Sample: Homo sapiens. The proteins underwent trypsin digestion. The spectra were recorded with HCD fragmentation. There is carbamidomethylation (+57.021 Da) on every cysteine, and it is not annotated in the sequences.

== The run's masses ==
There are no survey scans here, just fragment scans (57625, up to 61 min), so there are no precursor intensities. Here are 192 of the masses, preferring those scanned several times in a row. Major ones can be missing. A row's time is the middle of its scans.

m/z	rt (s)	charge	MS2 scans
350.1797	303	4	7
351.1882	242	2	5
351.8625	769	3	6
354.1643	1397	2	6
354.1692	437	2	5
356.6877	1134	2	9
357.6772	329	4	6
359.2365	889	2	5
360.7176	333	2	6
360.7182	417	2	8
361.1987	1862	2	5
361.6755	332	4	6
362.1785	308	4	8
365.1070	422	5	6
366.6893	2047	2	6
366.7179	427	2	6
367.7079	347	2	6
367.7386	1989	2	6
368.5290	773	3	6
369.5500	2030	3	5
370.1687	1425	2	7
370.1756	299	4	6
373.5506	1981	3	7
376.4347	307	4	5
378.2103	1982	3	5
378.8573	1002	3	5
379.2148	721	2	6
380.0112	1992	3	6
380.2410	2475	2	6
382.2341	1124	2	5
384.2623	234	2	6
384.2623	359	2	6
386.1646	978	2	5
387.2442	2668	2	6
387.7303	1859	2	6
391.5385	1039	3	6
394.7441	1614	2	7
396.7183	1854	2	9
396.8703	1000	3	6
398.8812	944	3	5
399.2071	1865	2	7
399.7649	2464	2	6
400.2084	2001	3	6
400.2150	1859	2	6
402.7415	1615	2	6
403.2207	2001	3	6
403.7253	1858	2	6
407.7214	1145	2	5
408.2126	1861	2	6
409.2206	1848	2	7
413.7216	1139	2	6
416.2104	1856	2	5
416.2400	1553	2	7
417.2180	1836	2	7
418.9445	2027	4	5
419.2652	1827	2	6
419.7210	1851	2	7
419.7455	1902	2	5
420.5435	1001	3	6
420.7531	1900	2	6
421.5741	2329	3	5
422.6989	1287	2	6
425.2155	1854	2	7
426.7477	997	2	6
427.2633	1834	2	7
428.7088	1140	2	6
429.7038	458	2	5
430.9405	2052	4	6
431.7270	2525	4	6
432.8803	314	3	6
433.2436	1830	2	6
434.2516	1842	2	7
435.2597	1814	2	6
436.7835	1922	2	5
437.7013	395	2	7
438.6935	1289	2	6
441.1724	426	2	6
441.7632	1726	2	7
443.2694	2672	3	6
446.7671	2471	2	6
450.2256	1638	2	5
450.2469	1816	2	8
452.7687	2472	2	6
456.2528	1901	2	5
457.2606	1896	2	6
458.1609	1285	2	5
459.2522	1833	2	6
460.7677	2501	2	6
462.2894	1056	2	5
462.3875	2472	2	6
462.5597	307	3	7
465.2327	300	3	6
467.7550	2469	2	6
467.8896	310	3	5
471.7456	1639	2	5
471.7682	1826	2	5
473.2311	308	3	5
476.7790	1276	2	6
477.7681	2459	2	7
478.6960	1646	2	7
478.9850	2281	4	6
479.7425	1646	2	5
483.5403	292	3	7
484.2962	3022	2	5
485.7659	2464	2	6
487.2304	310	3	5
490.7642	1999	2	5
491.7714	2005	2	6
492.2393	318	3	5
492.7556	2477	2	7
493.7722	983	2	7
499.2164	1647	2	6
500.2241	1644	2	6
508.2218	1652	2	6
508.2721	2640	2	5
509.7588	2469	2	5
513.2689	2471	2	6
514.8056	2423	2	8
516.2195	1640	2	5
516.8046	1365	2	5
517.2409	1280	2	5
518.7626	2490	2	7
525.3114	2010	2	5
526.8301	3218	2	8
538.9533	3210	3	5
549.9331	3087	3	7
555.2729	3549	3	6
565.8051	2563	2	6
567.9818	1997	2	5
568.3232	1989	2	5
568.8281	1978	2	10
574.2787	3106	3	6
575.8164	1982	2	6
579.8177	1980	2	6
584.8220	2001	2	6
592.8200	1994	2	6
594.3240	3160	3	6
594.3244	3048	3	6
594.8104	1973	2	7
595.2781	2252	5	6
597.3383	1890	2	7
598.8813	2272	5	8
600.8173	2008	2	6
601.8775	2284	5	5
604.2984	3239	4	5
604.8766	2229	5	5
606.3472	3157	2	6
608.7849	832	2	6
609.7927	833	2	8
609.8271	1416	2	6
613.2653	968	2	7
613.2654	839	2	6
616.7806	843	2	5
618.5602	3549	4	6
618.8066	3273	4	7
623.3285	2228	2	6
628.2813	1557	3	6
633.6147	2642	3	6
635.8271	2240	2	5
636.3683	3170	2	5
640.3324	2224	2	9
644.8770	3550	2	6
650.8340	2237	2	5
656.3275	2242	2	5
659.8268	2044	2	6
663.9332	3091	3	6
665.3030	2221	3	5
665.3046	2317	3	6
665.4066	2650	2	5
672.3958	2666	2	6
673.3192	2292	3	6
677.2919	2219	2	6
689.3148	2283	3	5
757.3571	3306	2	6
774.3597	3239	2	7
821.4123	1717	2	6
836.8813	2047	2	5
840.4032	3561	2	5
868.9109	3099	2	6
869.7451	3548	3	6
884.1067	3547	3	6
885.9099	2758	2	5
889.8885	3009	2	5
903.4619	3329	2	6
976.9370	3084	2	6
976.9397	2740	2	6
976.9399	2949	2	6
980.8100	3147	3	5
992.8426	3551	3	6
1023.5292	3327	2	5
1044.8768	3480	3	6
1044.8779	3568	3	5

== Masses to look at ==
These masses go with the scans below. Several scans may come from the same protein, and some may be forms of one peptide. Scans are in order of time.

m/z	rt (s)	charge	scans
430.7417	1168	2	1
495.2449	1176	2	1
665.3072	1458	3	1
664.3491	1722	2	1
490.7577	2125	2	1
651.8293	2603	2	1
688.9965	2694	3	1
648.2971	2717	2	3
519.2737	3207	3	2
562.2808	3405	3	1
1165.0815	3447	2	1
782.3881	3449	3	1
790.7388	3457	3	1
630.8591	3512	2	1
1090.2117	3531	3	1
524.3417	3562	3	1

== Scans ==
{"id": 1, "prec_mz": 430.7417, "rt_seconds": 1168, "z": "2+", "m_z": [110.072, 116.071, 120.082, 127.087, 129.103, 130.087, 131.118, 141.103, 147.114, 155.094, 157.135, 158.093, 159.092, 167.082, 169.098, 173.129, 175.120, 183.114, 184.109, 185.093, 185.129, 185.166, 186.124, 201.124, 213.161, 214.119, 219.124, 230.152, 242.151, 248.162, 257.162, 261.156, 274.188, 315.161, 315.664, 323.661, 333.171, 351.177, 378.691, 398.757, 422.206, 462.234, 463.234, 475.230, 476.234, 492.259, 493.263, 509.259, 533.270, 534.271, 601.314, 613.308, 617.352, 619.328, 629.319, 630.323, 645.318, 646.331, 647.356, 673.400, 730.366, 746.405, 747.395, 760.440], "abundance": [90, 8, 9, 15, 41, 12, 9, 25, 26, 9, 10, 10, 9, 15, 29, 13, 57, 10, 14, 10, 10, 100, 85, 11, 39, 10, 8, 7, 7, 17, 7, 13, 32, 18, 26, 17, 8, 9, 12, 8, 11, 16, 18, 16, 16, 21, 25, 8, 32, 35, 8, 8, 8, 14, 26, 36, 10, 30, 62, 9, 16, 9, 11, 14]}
Peptide: LQEEITK
Confidence in the match: tentative, 55%
Annotated peaks: [(129.10, "y1-H2O+"), (130.09, "y1-NH3+"), (147.11, "y1+"), (230.15, "y2-H2O+"), (242.15, "b2+"), (248.16, "y2+"), (601.31, "y5-H2O+"), (619.33, "y5+"), (730.37, "y6-NH3+"), (747.40, "y6+")]

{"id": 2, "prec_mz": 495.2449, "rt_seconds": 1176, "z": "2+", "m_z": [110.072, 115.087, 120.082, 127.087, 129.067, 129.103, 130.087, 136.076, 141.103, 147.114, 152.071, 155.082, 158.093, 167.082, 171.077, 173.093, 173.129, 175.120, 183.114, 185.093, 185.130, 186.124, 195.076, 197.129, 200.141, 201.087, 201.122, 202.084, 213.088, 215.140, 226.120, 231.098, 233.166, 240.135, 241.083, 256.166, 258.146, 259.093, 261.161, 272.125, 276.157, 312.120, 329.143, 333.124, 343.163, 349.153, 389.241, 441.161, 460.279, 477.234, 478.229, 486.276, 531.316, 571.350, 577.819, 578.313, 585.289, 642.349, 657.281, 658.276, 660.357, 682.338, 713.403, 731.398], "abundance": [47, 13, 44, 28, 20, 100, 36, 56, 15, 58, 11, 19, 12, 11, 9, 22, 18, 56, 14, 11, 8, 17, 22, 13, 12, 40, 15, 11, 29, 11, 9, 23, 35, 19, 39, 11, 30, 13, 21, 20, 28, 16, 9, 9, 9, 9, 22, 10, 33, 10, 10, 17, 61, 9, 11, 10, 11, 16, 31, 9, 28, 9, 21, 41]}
Peptide: EEAEAALEK
Confidence in the match: confident, 99%
From: Regulator of microtubule dynamics protein 3 (RMDN3, Q96TC7)
Annotated peaks: [(129.10, "y1-H2O+"), (130.09, "y1-NH3+"), (147.11, "y1+"), (231.10, "a2+"), (241.08, "b2-H2O+"), (256.17, "internal AAL"), (258.15, "y2-H2O+"), (259.09, "b2+"), (272.13, "internal AEA"), (276.16, "y2+"), (312.12, "b3-H2O+"), (343.16, "internal AEAA"), (389.24, "y3+"), (441.16, "b4-H2O+"), (460.28, "y4+"), (531.32, "y5+"), (642.35, "y6-H2O+"), (660.36, "y6+"), (731.40, "y7+")]

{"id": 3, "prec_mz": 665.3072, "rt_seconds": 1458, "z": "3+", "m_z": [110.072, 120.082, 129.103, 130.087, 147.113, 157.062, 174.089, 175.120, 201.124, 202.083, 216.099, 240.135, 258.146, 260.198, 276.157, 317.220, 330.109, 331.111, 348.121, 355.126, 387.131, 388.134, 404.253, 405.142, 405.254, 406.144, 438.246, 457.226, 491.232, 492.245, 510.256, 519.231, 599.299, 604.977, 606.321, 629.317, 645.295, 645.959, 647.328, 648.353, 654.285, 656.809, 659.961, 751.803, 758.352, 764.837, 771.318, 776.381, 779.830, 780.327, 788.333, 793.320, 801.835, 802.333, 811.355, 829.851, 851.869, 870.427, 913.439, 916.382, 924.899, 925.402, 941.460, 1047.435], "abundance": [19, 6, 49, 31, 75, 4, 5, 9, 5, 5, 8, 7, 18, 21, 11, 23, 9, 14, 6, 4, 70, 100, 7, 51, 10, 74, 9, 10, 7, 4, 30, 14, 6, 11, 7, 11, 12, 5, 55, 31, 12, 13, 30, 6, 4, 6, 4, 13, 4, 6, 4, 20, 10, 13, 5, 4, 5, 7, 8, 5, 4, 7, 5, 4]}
Peptide: unassigned

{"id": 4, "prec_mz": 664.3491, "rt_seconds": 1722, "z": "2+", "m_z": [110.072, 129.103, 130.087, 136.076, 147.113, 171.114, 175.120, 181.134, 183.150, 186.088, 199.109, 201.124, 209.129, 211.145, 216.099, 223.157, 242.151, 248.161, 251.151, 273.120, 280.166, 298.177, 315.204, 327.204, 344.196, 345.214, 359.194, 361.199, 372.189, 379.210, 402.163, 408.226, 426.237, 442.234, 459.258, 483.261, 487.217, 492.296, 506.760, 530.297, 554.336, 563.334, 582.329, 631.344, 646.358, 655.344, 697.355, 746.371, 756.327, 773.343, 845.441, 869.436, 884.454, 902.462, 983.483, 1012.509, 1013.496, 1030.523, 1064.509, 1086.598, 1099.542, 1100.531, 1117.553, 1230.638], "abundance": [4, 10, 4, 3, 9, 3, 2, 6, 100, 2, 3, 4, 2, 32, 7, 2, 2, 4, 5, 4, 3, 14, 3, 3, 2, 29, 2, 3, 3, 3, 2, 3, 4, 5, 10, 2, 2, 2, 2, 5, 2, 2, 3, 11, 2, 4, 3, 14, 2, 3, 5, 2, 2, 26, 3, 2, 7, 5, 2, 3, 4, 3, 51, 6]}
Peptide: PISQGVDTANPTK
Confidence in the match: confident, 99%
Annotated peaks: [(129.10, "y1-H2O+"), (130.09, "y1-NH3+"), (147.11, "y1+"), (171.11, "internal PT-CO"), (183.15, "a2+"), (186.09, "internal QG"), (199.11, "internal PT"), (201.12, "internal IS"), (211.15, "b2+"), (216.10, "internal SQ"), (248.16, "y2+"), (273.12, "internal SQG"), (280.17, "b3-H2O+"), (298.18, "b3+"), (327.20, "y3-H2O+"), (345.21, "y3+"), (372.19, "internal SQGV"), (402.16, "internal DTAN"), (408.23, "b4-H2O+"), (426.24, "b4+"), (442.23, "y4-NH3+"), (459.26, "y4+"), (483.26, "b5+"), (506.76, "y10-H2O++"), (530.30, "y5+"), (554.34, "a6+"), (582.33, "b6+"), (631.34, "y6+"), (655.34, "parent-H2O++"), (697.36, "b7+"), (746.37, "y7+"), (845.44, "y8+"), (869.44, "b9+"), (884.45, "y9-H2O+"), (902.46, "y9+"), (983.48, "b10+"), (1012.51, "y10-H2O+"), (1013.50, "y10-NH3+"), (1030.52, "y10+"), (1099.54, "y11-H2O+"), (1100.53, "y11-NH3+"), (1117.55, "y11+"), (1230.64, "y12+")]

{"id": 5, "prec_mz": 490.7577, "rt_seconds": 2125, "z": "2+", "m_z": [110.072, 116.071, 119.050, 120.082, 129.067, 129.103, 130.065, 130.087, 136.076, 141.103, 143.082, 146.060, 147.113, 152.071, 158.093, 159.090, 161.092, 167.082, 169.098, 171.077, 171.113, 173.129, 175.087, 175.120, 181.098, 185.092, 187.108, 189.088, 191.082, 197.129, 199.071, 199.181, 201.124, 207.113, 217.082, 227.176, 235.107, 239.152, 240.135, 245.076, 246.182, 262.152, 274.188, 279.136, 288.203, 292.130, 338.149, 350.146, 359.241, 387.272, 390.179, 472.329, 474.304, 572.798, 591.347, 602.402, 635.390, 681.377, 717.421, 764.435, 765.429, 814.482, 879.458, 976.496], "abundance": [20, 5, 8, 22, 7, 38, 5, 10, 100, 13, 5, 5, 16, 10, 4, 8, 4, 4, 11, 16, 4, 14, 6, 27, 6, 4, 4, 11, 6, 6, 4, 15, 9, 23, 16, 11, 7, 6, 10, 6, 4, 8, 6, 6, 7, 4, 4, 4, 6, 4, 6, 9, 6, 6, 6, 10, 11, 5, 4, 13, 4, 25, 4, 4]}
Peptide: TDEYLLAR
Confidence in the match: confident, 99%
From: Disabled homolog 2 (DAB2, P98082)
Annotated peaks: [(136.08, "imm(Y)"), (158.09, "y1-NH3+"), (175.12, "y1+"), (189.09, "a2+"), (199.07, "b2-H2O+"), (217.08, "b2+"), (359.24, "y3+"), (472.33, "y4+"), (635.39, "y5+"), (764.44, "y6+"), (879.46, "y7+")]

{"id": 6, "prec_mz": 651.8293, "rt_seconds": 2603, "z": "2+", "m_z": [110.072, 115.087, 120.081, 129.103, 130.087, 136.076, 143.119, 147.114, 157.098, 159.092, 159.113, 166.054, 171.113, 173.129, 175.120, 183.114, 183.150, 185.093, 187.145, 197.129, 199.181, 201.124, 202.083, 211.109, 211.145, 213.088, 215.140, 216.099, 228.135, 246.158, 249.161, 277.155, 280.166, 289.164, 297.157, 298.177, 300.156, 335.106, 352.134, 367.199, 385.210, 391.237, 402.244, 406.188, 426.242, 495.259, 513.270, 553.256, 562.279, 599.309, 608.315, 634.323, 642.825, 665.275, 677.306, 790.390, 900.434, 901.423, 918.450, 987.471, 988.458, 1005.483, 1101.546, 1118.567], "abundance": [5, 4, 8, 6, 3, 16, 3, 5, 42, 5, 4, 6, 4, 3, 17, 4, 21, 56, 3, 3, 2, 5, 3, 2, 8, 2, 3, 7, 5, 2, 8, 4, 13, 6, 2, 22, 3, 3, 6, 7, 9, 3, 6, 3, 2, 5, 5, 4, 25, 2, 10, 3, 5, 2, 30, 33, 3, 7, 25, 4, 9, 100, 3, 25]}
Peptide: SPISQLDCLNR
Confidence in the match: confident, 99%
From: Transducin-like enhancer protein 3 (TLE3, Q04726)
Annotated peaks: [(157.10, "a2+"), (173.13, "internal IS-CO"), (175.12, "y1+"), (183.11, "internal IS-H2O"), (183.15, "internal PI-CO"), (185.09, "b2+"), (201.12, "internal IS"), (211.15, "internal PI"), (216.10, "internal SQ"), (228.14, "internal LN"), (280.17, "b3-H2O+"), (289.16, "y2+"), (298.18, "b3+"), (367.20, "b4-H2O+"), (385.21, "b4+"), (402.24, "y3+"), (495.26, "b5-H2O+"), (513.27, "b5+"), (562.28, "y4+"), (599.31, "y10-H2O++"), (608.32, "y10++"), (642.83, "parent-H2O++"), (677.31, "y5+"), (790.39, "y6+"), (900.43, "y7-H2O+"), (918.45, "y7+"), (987.47, "y8-H2O+"), (988.46, "y8-NH3+"), (1005.48, "y8+"), (1101.55, "y9-NH3+"), (1118.57, "y9+")]

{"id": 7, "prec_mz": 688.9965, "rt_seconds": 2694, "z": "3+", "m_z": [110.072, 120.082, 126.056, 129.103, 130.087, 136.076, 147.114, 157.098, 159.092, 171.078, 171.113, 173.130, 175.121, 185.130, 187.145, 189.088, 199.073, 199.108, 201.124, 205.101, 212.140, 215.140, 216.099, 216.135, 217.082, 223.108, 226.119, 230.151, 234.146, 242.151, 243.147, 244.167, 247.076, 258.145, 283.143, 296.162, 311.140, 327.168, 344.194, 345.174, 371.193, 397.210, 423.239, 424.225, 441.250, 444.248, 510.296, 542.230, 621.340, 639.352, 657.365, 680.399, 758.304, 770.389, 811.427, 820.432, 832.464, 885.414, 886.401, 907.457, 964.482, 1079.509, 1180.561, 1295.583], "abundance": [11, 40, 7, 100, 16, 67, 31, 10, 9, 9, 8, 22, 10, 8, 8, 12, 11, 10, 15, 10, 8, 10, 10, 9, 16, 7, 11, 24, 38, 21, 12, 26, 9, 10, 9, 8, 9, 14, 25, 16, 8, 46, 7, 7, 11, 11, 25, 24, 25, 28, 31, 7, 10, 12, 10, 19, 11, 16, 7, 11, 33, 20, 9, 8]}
Peptide: KNTPPTMDTDGSYFLYSK
Confidence in the match: confident, 99%
Annotated peaks: [(120.08, "imm(F)"), (129.10, "y1-H2O+"), (130.09, "y1-NH3+"), (136.08, "imm(Y)"), (147.11, "y1+"), (189.09, "internal DT-CO"), (199.07, "internal DT-H2O"), (199.11, "y3++"), (216.10, "internal NT"), (216.14, "y2-H2O+"), (217.08, "internal DT"), (226.12, "b2-NH3+"), (234.15, "y2+"), (243.15, "b2+"), (247.08, "internal MD"), (283.14, "internal YF-CO"), (296.16, "internal TPP"), (311.14, "internal YF"), (327.17, "b3-NH3+"), (344.19, "b3+"), (397.21, "y3+"), (423.24, "b4-H2O+"), (424.23, "b4-NH3+"), (441.25, "b4+"), (510.30, "y4+"), (542.23, "internal PPTMD"), (621.34, "b6-H2O+"), (639.35, "b6+"), (657.37, "y5+"), (770.39, "b7+"), (820.43, "y6+"), (885.41, "b8+"), (907.46, "y7+"), (964.48, "y8+"), (1079.51, "y9+"), (1180.56, "y10+"), (1295.58, "y11+")]

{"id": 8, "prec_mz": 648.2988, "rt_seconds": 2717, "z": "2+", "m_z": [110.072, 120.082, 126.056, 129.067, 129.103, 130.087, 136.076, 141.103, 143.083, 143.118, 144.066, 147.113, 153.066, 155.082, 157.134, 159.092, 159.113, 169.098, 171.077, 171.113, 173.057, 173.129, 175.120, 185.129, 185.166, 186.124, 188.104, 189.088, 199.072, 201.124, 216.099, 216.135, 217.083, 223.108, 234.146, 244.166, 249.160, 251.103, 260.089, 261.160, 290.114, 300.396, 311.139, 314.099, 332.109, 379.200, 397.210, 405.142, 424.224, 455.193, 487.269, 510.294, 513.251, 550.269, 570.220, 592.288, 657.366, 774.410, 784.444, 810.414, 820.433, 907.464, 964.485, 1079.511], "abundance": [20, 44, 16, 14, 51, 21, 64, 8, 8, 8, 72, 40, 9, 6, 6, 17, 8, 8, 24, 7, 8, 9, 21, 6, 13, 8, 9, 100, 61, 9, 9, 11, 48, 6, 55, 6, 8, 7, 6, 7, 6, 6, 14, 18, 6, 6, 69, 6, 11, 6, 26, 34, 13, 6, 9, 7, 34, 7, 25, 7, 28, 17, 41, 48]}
Against scan 7, this peptide measures about 769.38 Da lighter. Shared peaks include that scan's y2+, y3+, y4+, y5+, y6+, y7+, y8+ and y9+.
Peptide: DTDGSYFLYSK
Confidence in the match: confident, 99%
Annotated peaks: [(120.08, "imm(F)"), (129.10, "y1-H2O+"), (130.09, "y1-NH3+"), (136.08, "imm(Y)"), (147.11, "y1+"), (173.06, "internal DG"), (189.09, "a2+"), (199.07, "b2-H2O+"), (216.14, "y2-H2O+"), (217.08, "b2+"), (223.11, "internal SY-CO"), (234.15, "y2+"), (251.10, "internal SY"), (260.09, "internal DGS"), (261.16, "internal FL"), (311.14, "internal YF"), (314.10, "b3-H2O+"), (332.11, "b3+"), (379.20, "y3-H2O+"), (397.21, "y3+"), (424.22, "internal YFL"), (455.19, "internal GSYF"), (510.29, "y4+"), (657.37, "y5+"), (820.43, "y6+"), (907.46, "y7+"), (964.49, "y8+"), (1079.51, "y9+")]

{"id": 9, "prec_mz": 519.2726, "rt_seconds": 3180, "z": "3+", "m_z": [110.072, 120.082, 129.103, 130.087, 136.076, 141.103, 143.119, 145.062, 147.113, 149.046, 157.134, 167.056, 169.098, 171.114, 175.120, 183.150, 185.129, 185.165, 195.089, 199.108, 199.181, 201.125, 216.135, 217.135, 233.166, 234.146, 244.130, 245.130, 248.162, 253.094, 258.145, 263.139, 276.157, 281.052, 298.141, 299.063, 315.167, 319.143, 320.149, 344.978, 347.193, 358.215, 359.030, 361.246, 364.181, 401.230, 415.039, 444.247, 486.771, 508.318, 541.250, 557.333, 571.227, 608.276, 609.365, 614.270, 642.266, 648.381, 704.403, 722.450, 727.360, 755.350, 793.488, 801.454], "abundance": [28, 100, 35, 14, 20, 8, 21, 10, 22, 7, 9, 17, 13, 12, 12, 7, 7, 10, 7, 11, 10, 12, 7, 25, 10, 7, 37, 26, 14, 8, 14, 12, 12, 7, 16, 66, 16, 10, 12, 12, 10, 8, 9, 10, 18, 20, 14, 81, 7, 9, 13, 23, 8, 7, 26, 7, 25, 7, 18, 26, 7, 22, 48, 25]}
Peptide: not identified

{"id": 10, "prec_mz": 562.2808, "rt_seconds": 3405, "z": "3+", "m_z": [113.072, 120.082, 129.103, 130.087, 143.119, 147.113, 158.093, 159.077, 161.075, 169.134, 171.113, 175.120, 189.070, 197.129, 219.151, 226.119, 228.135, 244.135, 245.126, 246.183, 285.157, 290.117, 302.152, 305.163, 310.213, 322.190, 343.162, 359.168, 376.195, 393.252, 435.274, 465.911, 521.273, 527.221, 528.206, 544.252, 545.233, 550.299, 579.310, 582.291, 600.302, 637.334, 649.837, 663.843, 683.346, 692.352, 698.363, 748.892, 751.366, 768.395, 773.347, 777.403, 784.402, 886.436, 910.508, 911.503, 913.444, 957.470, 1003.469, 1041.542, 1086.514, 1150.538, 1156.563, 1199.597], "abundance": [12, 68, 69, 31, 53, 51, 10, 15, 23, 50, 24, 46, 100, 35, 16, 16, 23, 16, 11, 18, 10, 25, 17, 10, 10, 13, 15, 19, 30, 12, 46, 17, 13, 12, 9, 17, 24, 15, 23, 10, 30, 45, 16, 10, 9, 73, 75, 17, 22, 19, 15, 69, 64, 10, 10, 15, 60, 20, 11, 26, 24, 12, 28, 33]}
Peptide: MGIGGLDKEFSDIFR
Confidence in the match: fairly confident, 90%
From: Vesicle-fusing ATPase (NSF, P46459)
Annotated peaks: [(120.08, "imm(F)"), (143.12, "internal GI-CO"), (158.09, "y1-NH3+"), (161.08, "a2+"), (171.11, "internal GI"), (175.12, "y1+"), (189.07, "b2+"), (228.14, "internal GIG"), (285.16, "internal GIGG"), (302.15, "b3+"), (305.16, "y2-NH3+"), (322.19, "y2+"), (343.16, "internal GGLD"), (435.27, "y3+"), (521.27, "y8++"), (550.30, "y4+"), (637.33, "y5+"), (663.84, "y11++"), (683.35, "y12-H2O++"), (692.35, "y12++"), (748.89, "y13++"), (768.40, "y14-H2O++"), (777.40, "y14++"), (784.40, "y6+"), (913.44, "y7+"), (1041.54, "y8+"), (1156.56, "y9+")]

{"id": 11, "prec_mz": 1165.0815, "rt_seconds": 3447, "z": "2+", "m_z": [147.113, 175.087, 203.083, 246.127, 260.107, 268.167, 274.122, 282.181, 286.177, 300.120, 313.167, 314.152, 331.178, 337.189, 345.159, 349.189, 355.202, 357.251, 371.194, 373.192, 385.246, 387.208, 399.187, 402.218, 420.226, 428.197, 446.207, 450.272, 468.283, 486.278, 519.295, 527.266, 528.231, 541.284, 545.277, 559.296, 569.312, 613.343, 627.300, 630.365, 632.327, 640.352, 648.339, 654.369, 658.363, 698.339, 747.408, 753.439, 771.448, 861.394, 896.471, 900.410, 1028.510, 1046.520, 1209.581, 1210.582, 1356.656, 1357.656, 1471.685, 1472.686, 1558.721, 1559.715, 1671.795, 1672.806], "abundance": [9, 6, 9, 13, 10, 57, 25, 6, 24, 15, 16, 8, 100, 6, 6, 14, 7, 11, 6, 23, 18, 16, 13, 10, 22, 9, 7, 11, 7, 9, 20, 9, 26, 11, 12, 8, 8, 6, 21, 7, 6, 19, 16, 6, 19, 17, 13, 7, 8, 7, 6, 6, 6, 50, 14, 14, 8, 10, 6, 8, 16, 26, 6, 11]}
Peptide: ATLVCLISDFYPSDVEVAW[+15.9949]K
Confidence in the match: fairly confident, 90%
Annotated peaks: [(147.11, "y1+"), (246.13, "internal CL-CO"), (260.11, "internal VC"), (268.17, "b3-H2O+"), (274.12, "internal CL"), (286.18, "b3+"), (300.12, "internal PSD"), (331.18, "y2-H2O+"), (349.19, "y2+"), (357.25, "a4+"), (373.19, "internal LVC"), (385.25, "b4+"), (387.21, "internal CLI"), (399.19, "internal PSDV"), (402.22, "y3-H2O+"), (420.23, "y3+"), (486.28, "internal LVCL"), (519.30, "y4+"), (527.27, "b5-H2O+"), (528.23, "internal PSDVE"), (545.28, "b5+"), (627.30, "internal PSDVEV"), (630.37, "a6+"), (640.35, "b6-H2O+"), (648.34, "y5+"), (658.36, "b6+"), (747.41, "y6+"), (753.44, "b7-H2O+"), (771.45, "b7+"), (1028.51, "y9-H2O+"), (1046.52, "y9+"), (1209.58, "y10+"), (1210.58, "y10+ 13C"), (1356.66, "y11+"), (1357.66, "y11+ 13C"), (1471.69, "y12+"), (1472.69, "y12+ 13C"), (1558.72, "y13+"), (1559.72, "y13+ 13C"), (1671.80, "y14+"), (1672.81, "y14+ 13C")]

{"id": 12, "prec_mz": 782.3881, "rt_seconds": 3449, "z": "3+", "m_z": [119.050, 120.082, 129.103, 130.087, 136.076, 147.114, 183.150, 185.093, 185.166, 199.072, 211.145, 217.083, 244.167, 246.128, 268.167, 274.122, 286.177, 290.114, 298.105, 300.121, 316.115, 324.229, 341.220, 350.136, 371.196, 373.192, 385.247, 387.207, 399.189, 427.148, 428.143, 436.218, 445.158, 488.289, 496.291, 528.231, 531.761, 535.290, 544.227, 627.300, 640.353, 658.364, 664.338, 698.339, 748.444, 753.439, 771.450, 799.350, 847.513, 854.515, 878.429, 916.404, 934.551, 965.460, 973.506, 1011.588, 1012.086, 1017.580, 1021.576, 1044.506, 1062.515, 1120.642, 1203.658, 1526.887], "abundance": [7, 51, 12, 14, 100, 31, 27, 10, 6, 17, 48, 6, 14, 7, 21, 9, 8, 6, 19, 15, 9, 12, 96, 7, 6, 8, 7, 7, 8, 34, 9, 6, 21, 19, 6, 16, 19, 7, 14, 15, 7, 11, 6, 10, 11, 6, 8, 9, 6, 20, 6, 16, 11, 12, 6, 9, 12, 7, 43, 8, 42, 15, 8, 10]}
Against scan 11, the neutral mass is about 15.99 Da heavier. The peaks in common include that scan's b3+, b4+, b6+, b7+ and y1+. Shifted by that mass: scan 11's y3+ to 436.22, y4+ to 535.29, y5+ to 664.34, y9+ to 1062.52.
Peptide: ATLVCLISDFYPSDVEVAW[+31.9898]K
Confidence in the match: fairly confident, 85%
Annotated peaks: [(120.08, "imm(F)"), (129.10, "y1-H2O+"), (130.09, "y1-NH3+"), (136.08, "imm(Y)"), (147.11, "y1+"), (268.17, "b3-H2O+"), (286.18, "b3+"), (300.12, "internal PSD"), (350.14, "internal SDF"), (373.19, "internal LVC"), (385.25, "b4+"), (387.21, "internal CLI"), (399.19, "internal PSDV"), (436.22, "y3+"), (528.23, "internal PSDVE"), (531.76, "y9++"), (535.29, "y4+"), (627.30, "internal PSDVEV"), (640.35, "b6-H2O+"), (658.36, "b6+"), (664.34, "y5+"), (753.44, "b7-H2O+"), (771.45, "b7+"), (878.43, "y7+"), (965.46, "y8+"), (973.51, "b9+"), (1044.51, "y9-H2O+"), (1062.52, "y9+")]

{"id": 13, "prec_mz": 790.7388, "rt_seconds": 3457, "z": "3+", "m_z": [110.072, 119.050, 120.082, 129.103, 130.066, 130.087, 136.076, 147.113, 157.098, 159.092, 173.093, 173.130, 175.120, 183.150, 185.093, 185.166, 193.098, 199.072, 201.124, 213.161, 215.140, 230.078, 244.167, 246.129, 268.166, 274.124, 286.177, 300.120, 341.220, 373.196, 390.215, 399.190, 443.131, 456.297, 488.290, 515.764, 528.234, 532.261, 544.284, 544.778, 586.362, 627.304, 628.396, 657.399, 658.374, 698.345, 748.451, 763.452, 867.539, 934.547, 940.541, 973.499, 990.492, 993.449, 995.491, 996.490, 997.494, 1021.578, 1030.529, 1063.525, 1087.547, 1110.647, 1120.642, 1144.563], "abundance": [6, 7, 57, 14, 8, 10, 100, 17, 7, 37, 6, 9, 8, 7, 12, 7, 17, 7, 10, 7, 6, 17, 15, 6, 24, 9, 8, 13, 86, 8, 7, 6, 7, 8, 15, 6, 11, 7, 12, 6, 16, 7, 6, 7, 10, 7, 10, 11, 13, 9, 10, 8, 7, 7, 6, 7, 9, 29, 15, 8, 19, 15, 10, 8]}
Peptide: no confident match

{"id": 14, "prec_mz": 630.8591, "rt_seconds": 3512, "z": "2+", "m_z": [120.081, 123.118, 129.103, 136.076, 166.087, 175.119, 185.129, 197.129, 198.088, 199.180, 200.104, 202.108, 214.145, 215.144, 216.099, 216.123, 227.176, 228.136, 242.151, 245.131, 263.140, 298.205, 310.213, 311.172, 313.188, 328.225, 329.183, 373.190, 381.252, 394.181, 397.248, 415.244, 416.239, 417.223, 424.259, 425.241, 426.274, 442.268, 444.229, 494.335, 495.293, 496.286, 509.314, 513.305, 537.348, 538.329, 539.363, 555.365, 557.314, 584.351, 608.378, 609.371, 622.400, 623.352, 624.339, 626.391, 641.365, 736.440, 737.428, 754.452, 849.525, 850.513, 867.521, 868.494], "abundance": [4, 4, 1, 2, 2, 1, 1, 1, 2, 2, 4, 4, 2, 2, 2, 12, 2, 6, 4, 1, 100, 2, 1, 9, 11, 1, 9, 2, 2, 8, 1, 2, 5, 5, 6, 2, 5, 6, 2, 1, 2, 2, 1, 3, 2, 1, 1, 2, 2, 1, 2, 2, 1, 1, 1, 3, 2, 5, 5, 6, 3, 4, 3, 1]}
Peptide: LNTILAQIMPF
Confidence in the match: confident, 98%
From: Transducin-like enhancer protein 3 (TLE3, Q04726)
Annotated peaks: [(120.08, "imm(F)"), (166.09, "y1+"), (185.13, "internal LA"), (198.09, "internal NT-H2O"), (199.18, "internal IL-CO"), (200.10, "internal AQ"), (216.10, "internal NT"), (227.18, "internal IL"), (228.14, "b2+"), (242.15, "internal QI"), (245.13, "y2-H2O+"), (263.14, "y2+"), (310.21, "internal TIL-H2O"), (311.17, "b3-H2O+"), (313.19, "internal LAQ"), (328.23, "internal TIL"), (329.18, "b3+"), (373.19, "internal QIM"), (394.18, "y3+"), (424.26, "b4-H2O+"), (425.24, "b4-NH3+"), (426.27, "internal ILAQ"), (442.27, "b4+"), (444.23, "internal AQIM"), (537.35, "b5-H2O+"), (538.33, "b5-NH3+"), (608.38, "b6-H2O+"), (626.39, "b6+"), (736.44, "b7-H2O+"), (737.43, "b7-NH3+"), (754.45, "b7+"), (849.53, "b8-H2O+"), (850.51, "b8-NH3+")]

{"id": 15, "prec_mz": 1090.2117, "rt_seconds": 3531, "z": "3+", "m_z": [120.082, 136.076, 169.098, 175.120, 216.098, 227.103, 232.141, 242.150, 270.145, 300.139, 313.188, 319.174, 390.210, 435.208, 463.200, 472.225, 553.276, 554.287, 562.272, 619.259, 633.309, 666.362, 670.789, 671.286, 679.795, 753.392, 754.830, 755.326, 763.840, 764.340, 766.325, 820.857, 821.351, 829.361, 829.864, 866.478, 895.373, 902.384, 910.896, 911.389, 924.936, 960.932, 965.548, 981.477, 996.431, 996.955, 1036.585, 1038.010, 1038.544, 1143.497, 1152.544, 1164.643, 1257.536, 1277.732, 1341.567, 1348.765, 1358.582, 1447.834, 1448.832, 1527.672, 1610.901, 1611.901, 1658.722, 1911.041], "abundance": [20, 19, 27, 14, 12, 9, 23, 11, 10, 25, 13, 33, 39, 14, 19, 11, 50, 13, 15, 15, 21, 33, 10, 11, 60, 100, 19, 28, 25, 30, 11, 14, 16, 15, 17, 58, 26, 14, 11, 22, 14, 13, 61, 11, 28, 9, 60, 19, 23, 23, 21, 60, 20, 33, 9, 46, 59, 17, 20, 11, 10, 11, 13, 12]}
Peptide: M[+15.9949]TQIMFETFN[+0.9840]VPAMYVAIQAVLSLYASGR
Confidence in the match: leaning, 75%
Runners-up: MTQ[+0.9840]IM[+15.9949]FETFNVPAMYVAIQAVLSLYASGR (doubtful, 10%)
The fragments leave the site open.
From: Actin, alpha cardiac muscle 1 (ACTC1, P68032) (or a close relative)
Annotated peaks for the first candidate: [(120.08, "imm(F)"), (136.08, "imm(Y)"), (169.10, "internal PA"), (175.12, "y1+"), (216.10, "internal ASG"), (232.14, "y2+"), (242.15, "internal QI"), (300.14, "internal PAM"), (313.19, "internal AIQ"), (319.17, "y3+"), (390.21, "y4+"), (463.20, "internal PAMY"), (472.23, "b4-H2O+"), (553.28, "y5+"), (562.27, "internal PAMYV"), (633.31, "internal PAMYVA"), (666.36, "y6+"), (753.39, "y7+"), (866.48, "y8+"), (965.55, "y9+"), (1036.59, "y10+"), (1164.64, "y11+"), (1277.73, "y12+"), (1348.77, "y13+"), (1447.83, "y14+"), (1448.83, "y14+ 13C"), (1610.90, "y15+"), (1611.90, "y15+ 13C"), (1658.72, "b14+")]

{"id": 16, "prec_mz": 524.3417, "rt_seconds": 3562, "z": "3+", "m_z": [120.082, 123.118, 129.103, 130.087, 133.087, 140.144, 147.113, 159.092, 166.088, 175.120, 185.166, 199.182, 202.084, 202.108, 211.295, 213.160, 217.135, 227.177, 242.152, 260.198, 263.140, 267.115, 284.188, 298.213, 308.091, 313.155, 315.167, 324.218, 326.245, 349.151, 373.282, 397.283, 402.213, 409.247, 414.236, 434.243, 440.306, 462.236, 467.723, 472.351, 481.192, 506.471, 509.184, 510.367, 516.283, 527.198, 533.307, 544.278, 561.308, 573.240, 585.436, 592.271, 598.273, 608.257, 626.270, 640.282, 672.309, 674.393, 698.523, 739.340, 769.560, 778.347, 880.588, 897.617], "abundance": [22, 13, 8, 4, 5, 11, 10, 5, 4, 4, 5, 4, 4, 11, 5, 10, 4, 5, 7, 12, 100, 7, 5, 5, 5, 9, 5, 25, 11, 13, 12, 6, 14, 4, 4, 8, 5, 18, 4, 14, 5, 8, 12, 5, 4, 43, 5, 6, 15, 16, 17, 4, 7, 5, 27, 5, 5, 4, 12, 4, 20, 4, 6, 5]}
Peptide: FSNLVLQALLVLLK
Confidence in the match: confident, 99%
From: Vesicle-fusing ATPase (NSF, P46459)
Annotated peaks: [(120.08, "imm(F)"), (129.10, "y1-H2O+"), (130.09, "y1-NH3+"), (147.11, "y1+"), (260.20, "y2+"), (298.21, "internal ALL"), (315.17, "internal SNL"), (326.25, "internal LVL"), (349.15, "b3+"), (373.28, "y3+"), (397.28, "internal ALLV"), (414.24, "internal SNLV"), (434.24, "a4+"), (462.24, "b4+"), (472.35, "y4+"), (533.31, "a5+"), (544.28, "b5-NH3+"), (561.31, "b5+"), (585.44, "y5+"), (674.39, "b6+"), (698.52, "y6+"), (769.56, "y7+"), (880.59, "y8-NH3+"), (897.62, "y8+")]

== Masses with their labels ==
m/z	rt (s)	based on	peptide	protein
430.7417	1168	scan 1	LQEEITK (uncertain)	-
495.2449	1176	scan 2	EEAEAALEK	RMDN3
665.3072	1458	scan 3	no label	-
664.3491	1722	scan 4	PISQGVDTANPTK	-
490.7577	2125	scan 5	TDEYLLAR	DAB2
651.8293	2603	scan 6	SPISQLDCLNR	TLE3
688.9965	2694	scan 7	KNTPPTMDTDGSYFLYSK	-
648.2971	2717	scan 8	DTDGSYFLYSK	-
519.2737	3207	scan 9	no label	-
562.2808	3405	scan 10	MGIGGLDKEFSDIFR	NSF
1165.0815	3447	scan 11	ATLVCLISDFYPSDVEVAW[+15.9949]K	-
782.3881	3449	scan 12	ATLVCLISDFYPSDVEVAW[+31.9898]K	-
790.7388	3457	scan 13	no label	-
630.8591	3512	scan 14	LNTILAQIMPF	TLE3
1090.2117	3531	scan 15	M[+15.9949]TQIMFETFN[+0.9840]VPAMYVAIQAVLSLYASGR (site uncertain)	ACTC1 (or a close relative)
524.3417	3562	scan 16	FSNLVLQALLVLLK	NSF

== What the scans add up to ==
- Scans 6 and 14: 2 peptides of Transducin-like enhancer protein 3 (TLE3, Q04726). These scans cover residues 85-95 and 521-531 of its 772 residues.
- Scans 10 and 16: 2 peptides of Vesicle-fusing ATPase (NSF, P46459). These scans cover residues 218-232 and 618-631 of its 744 residues.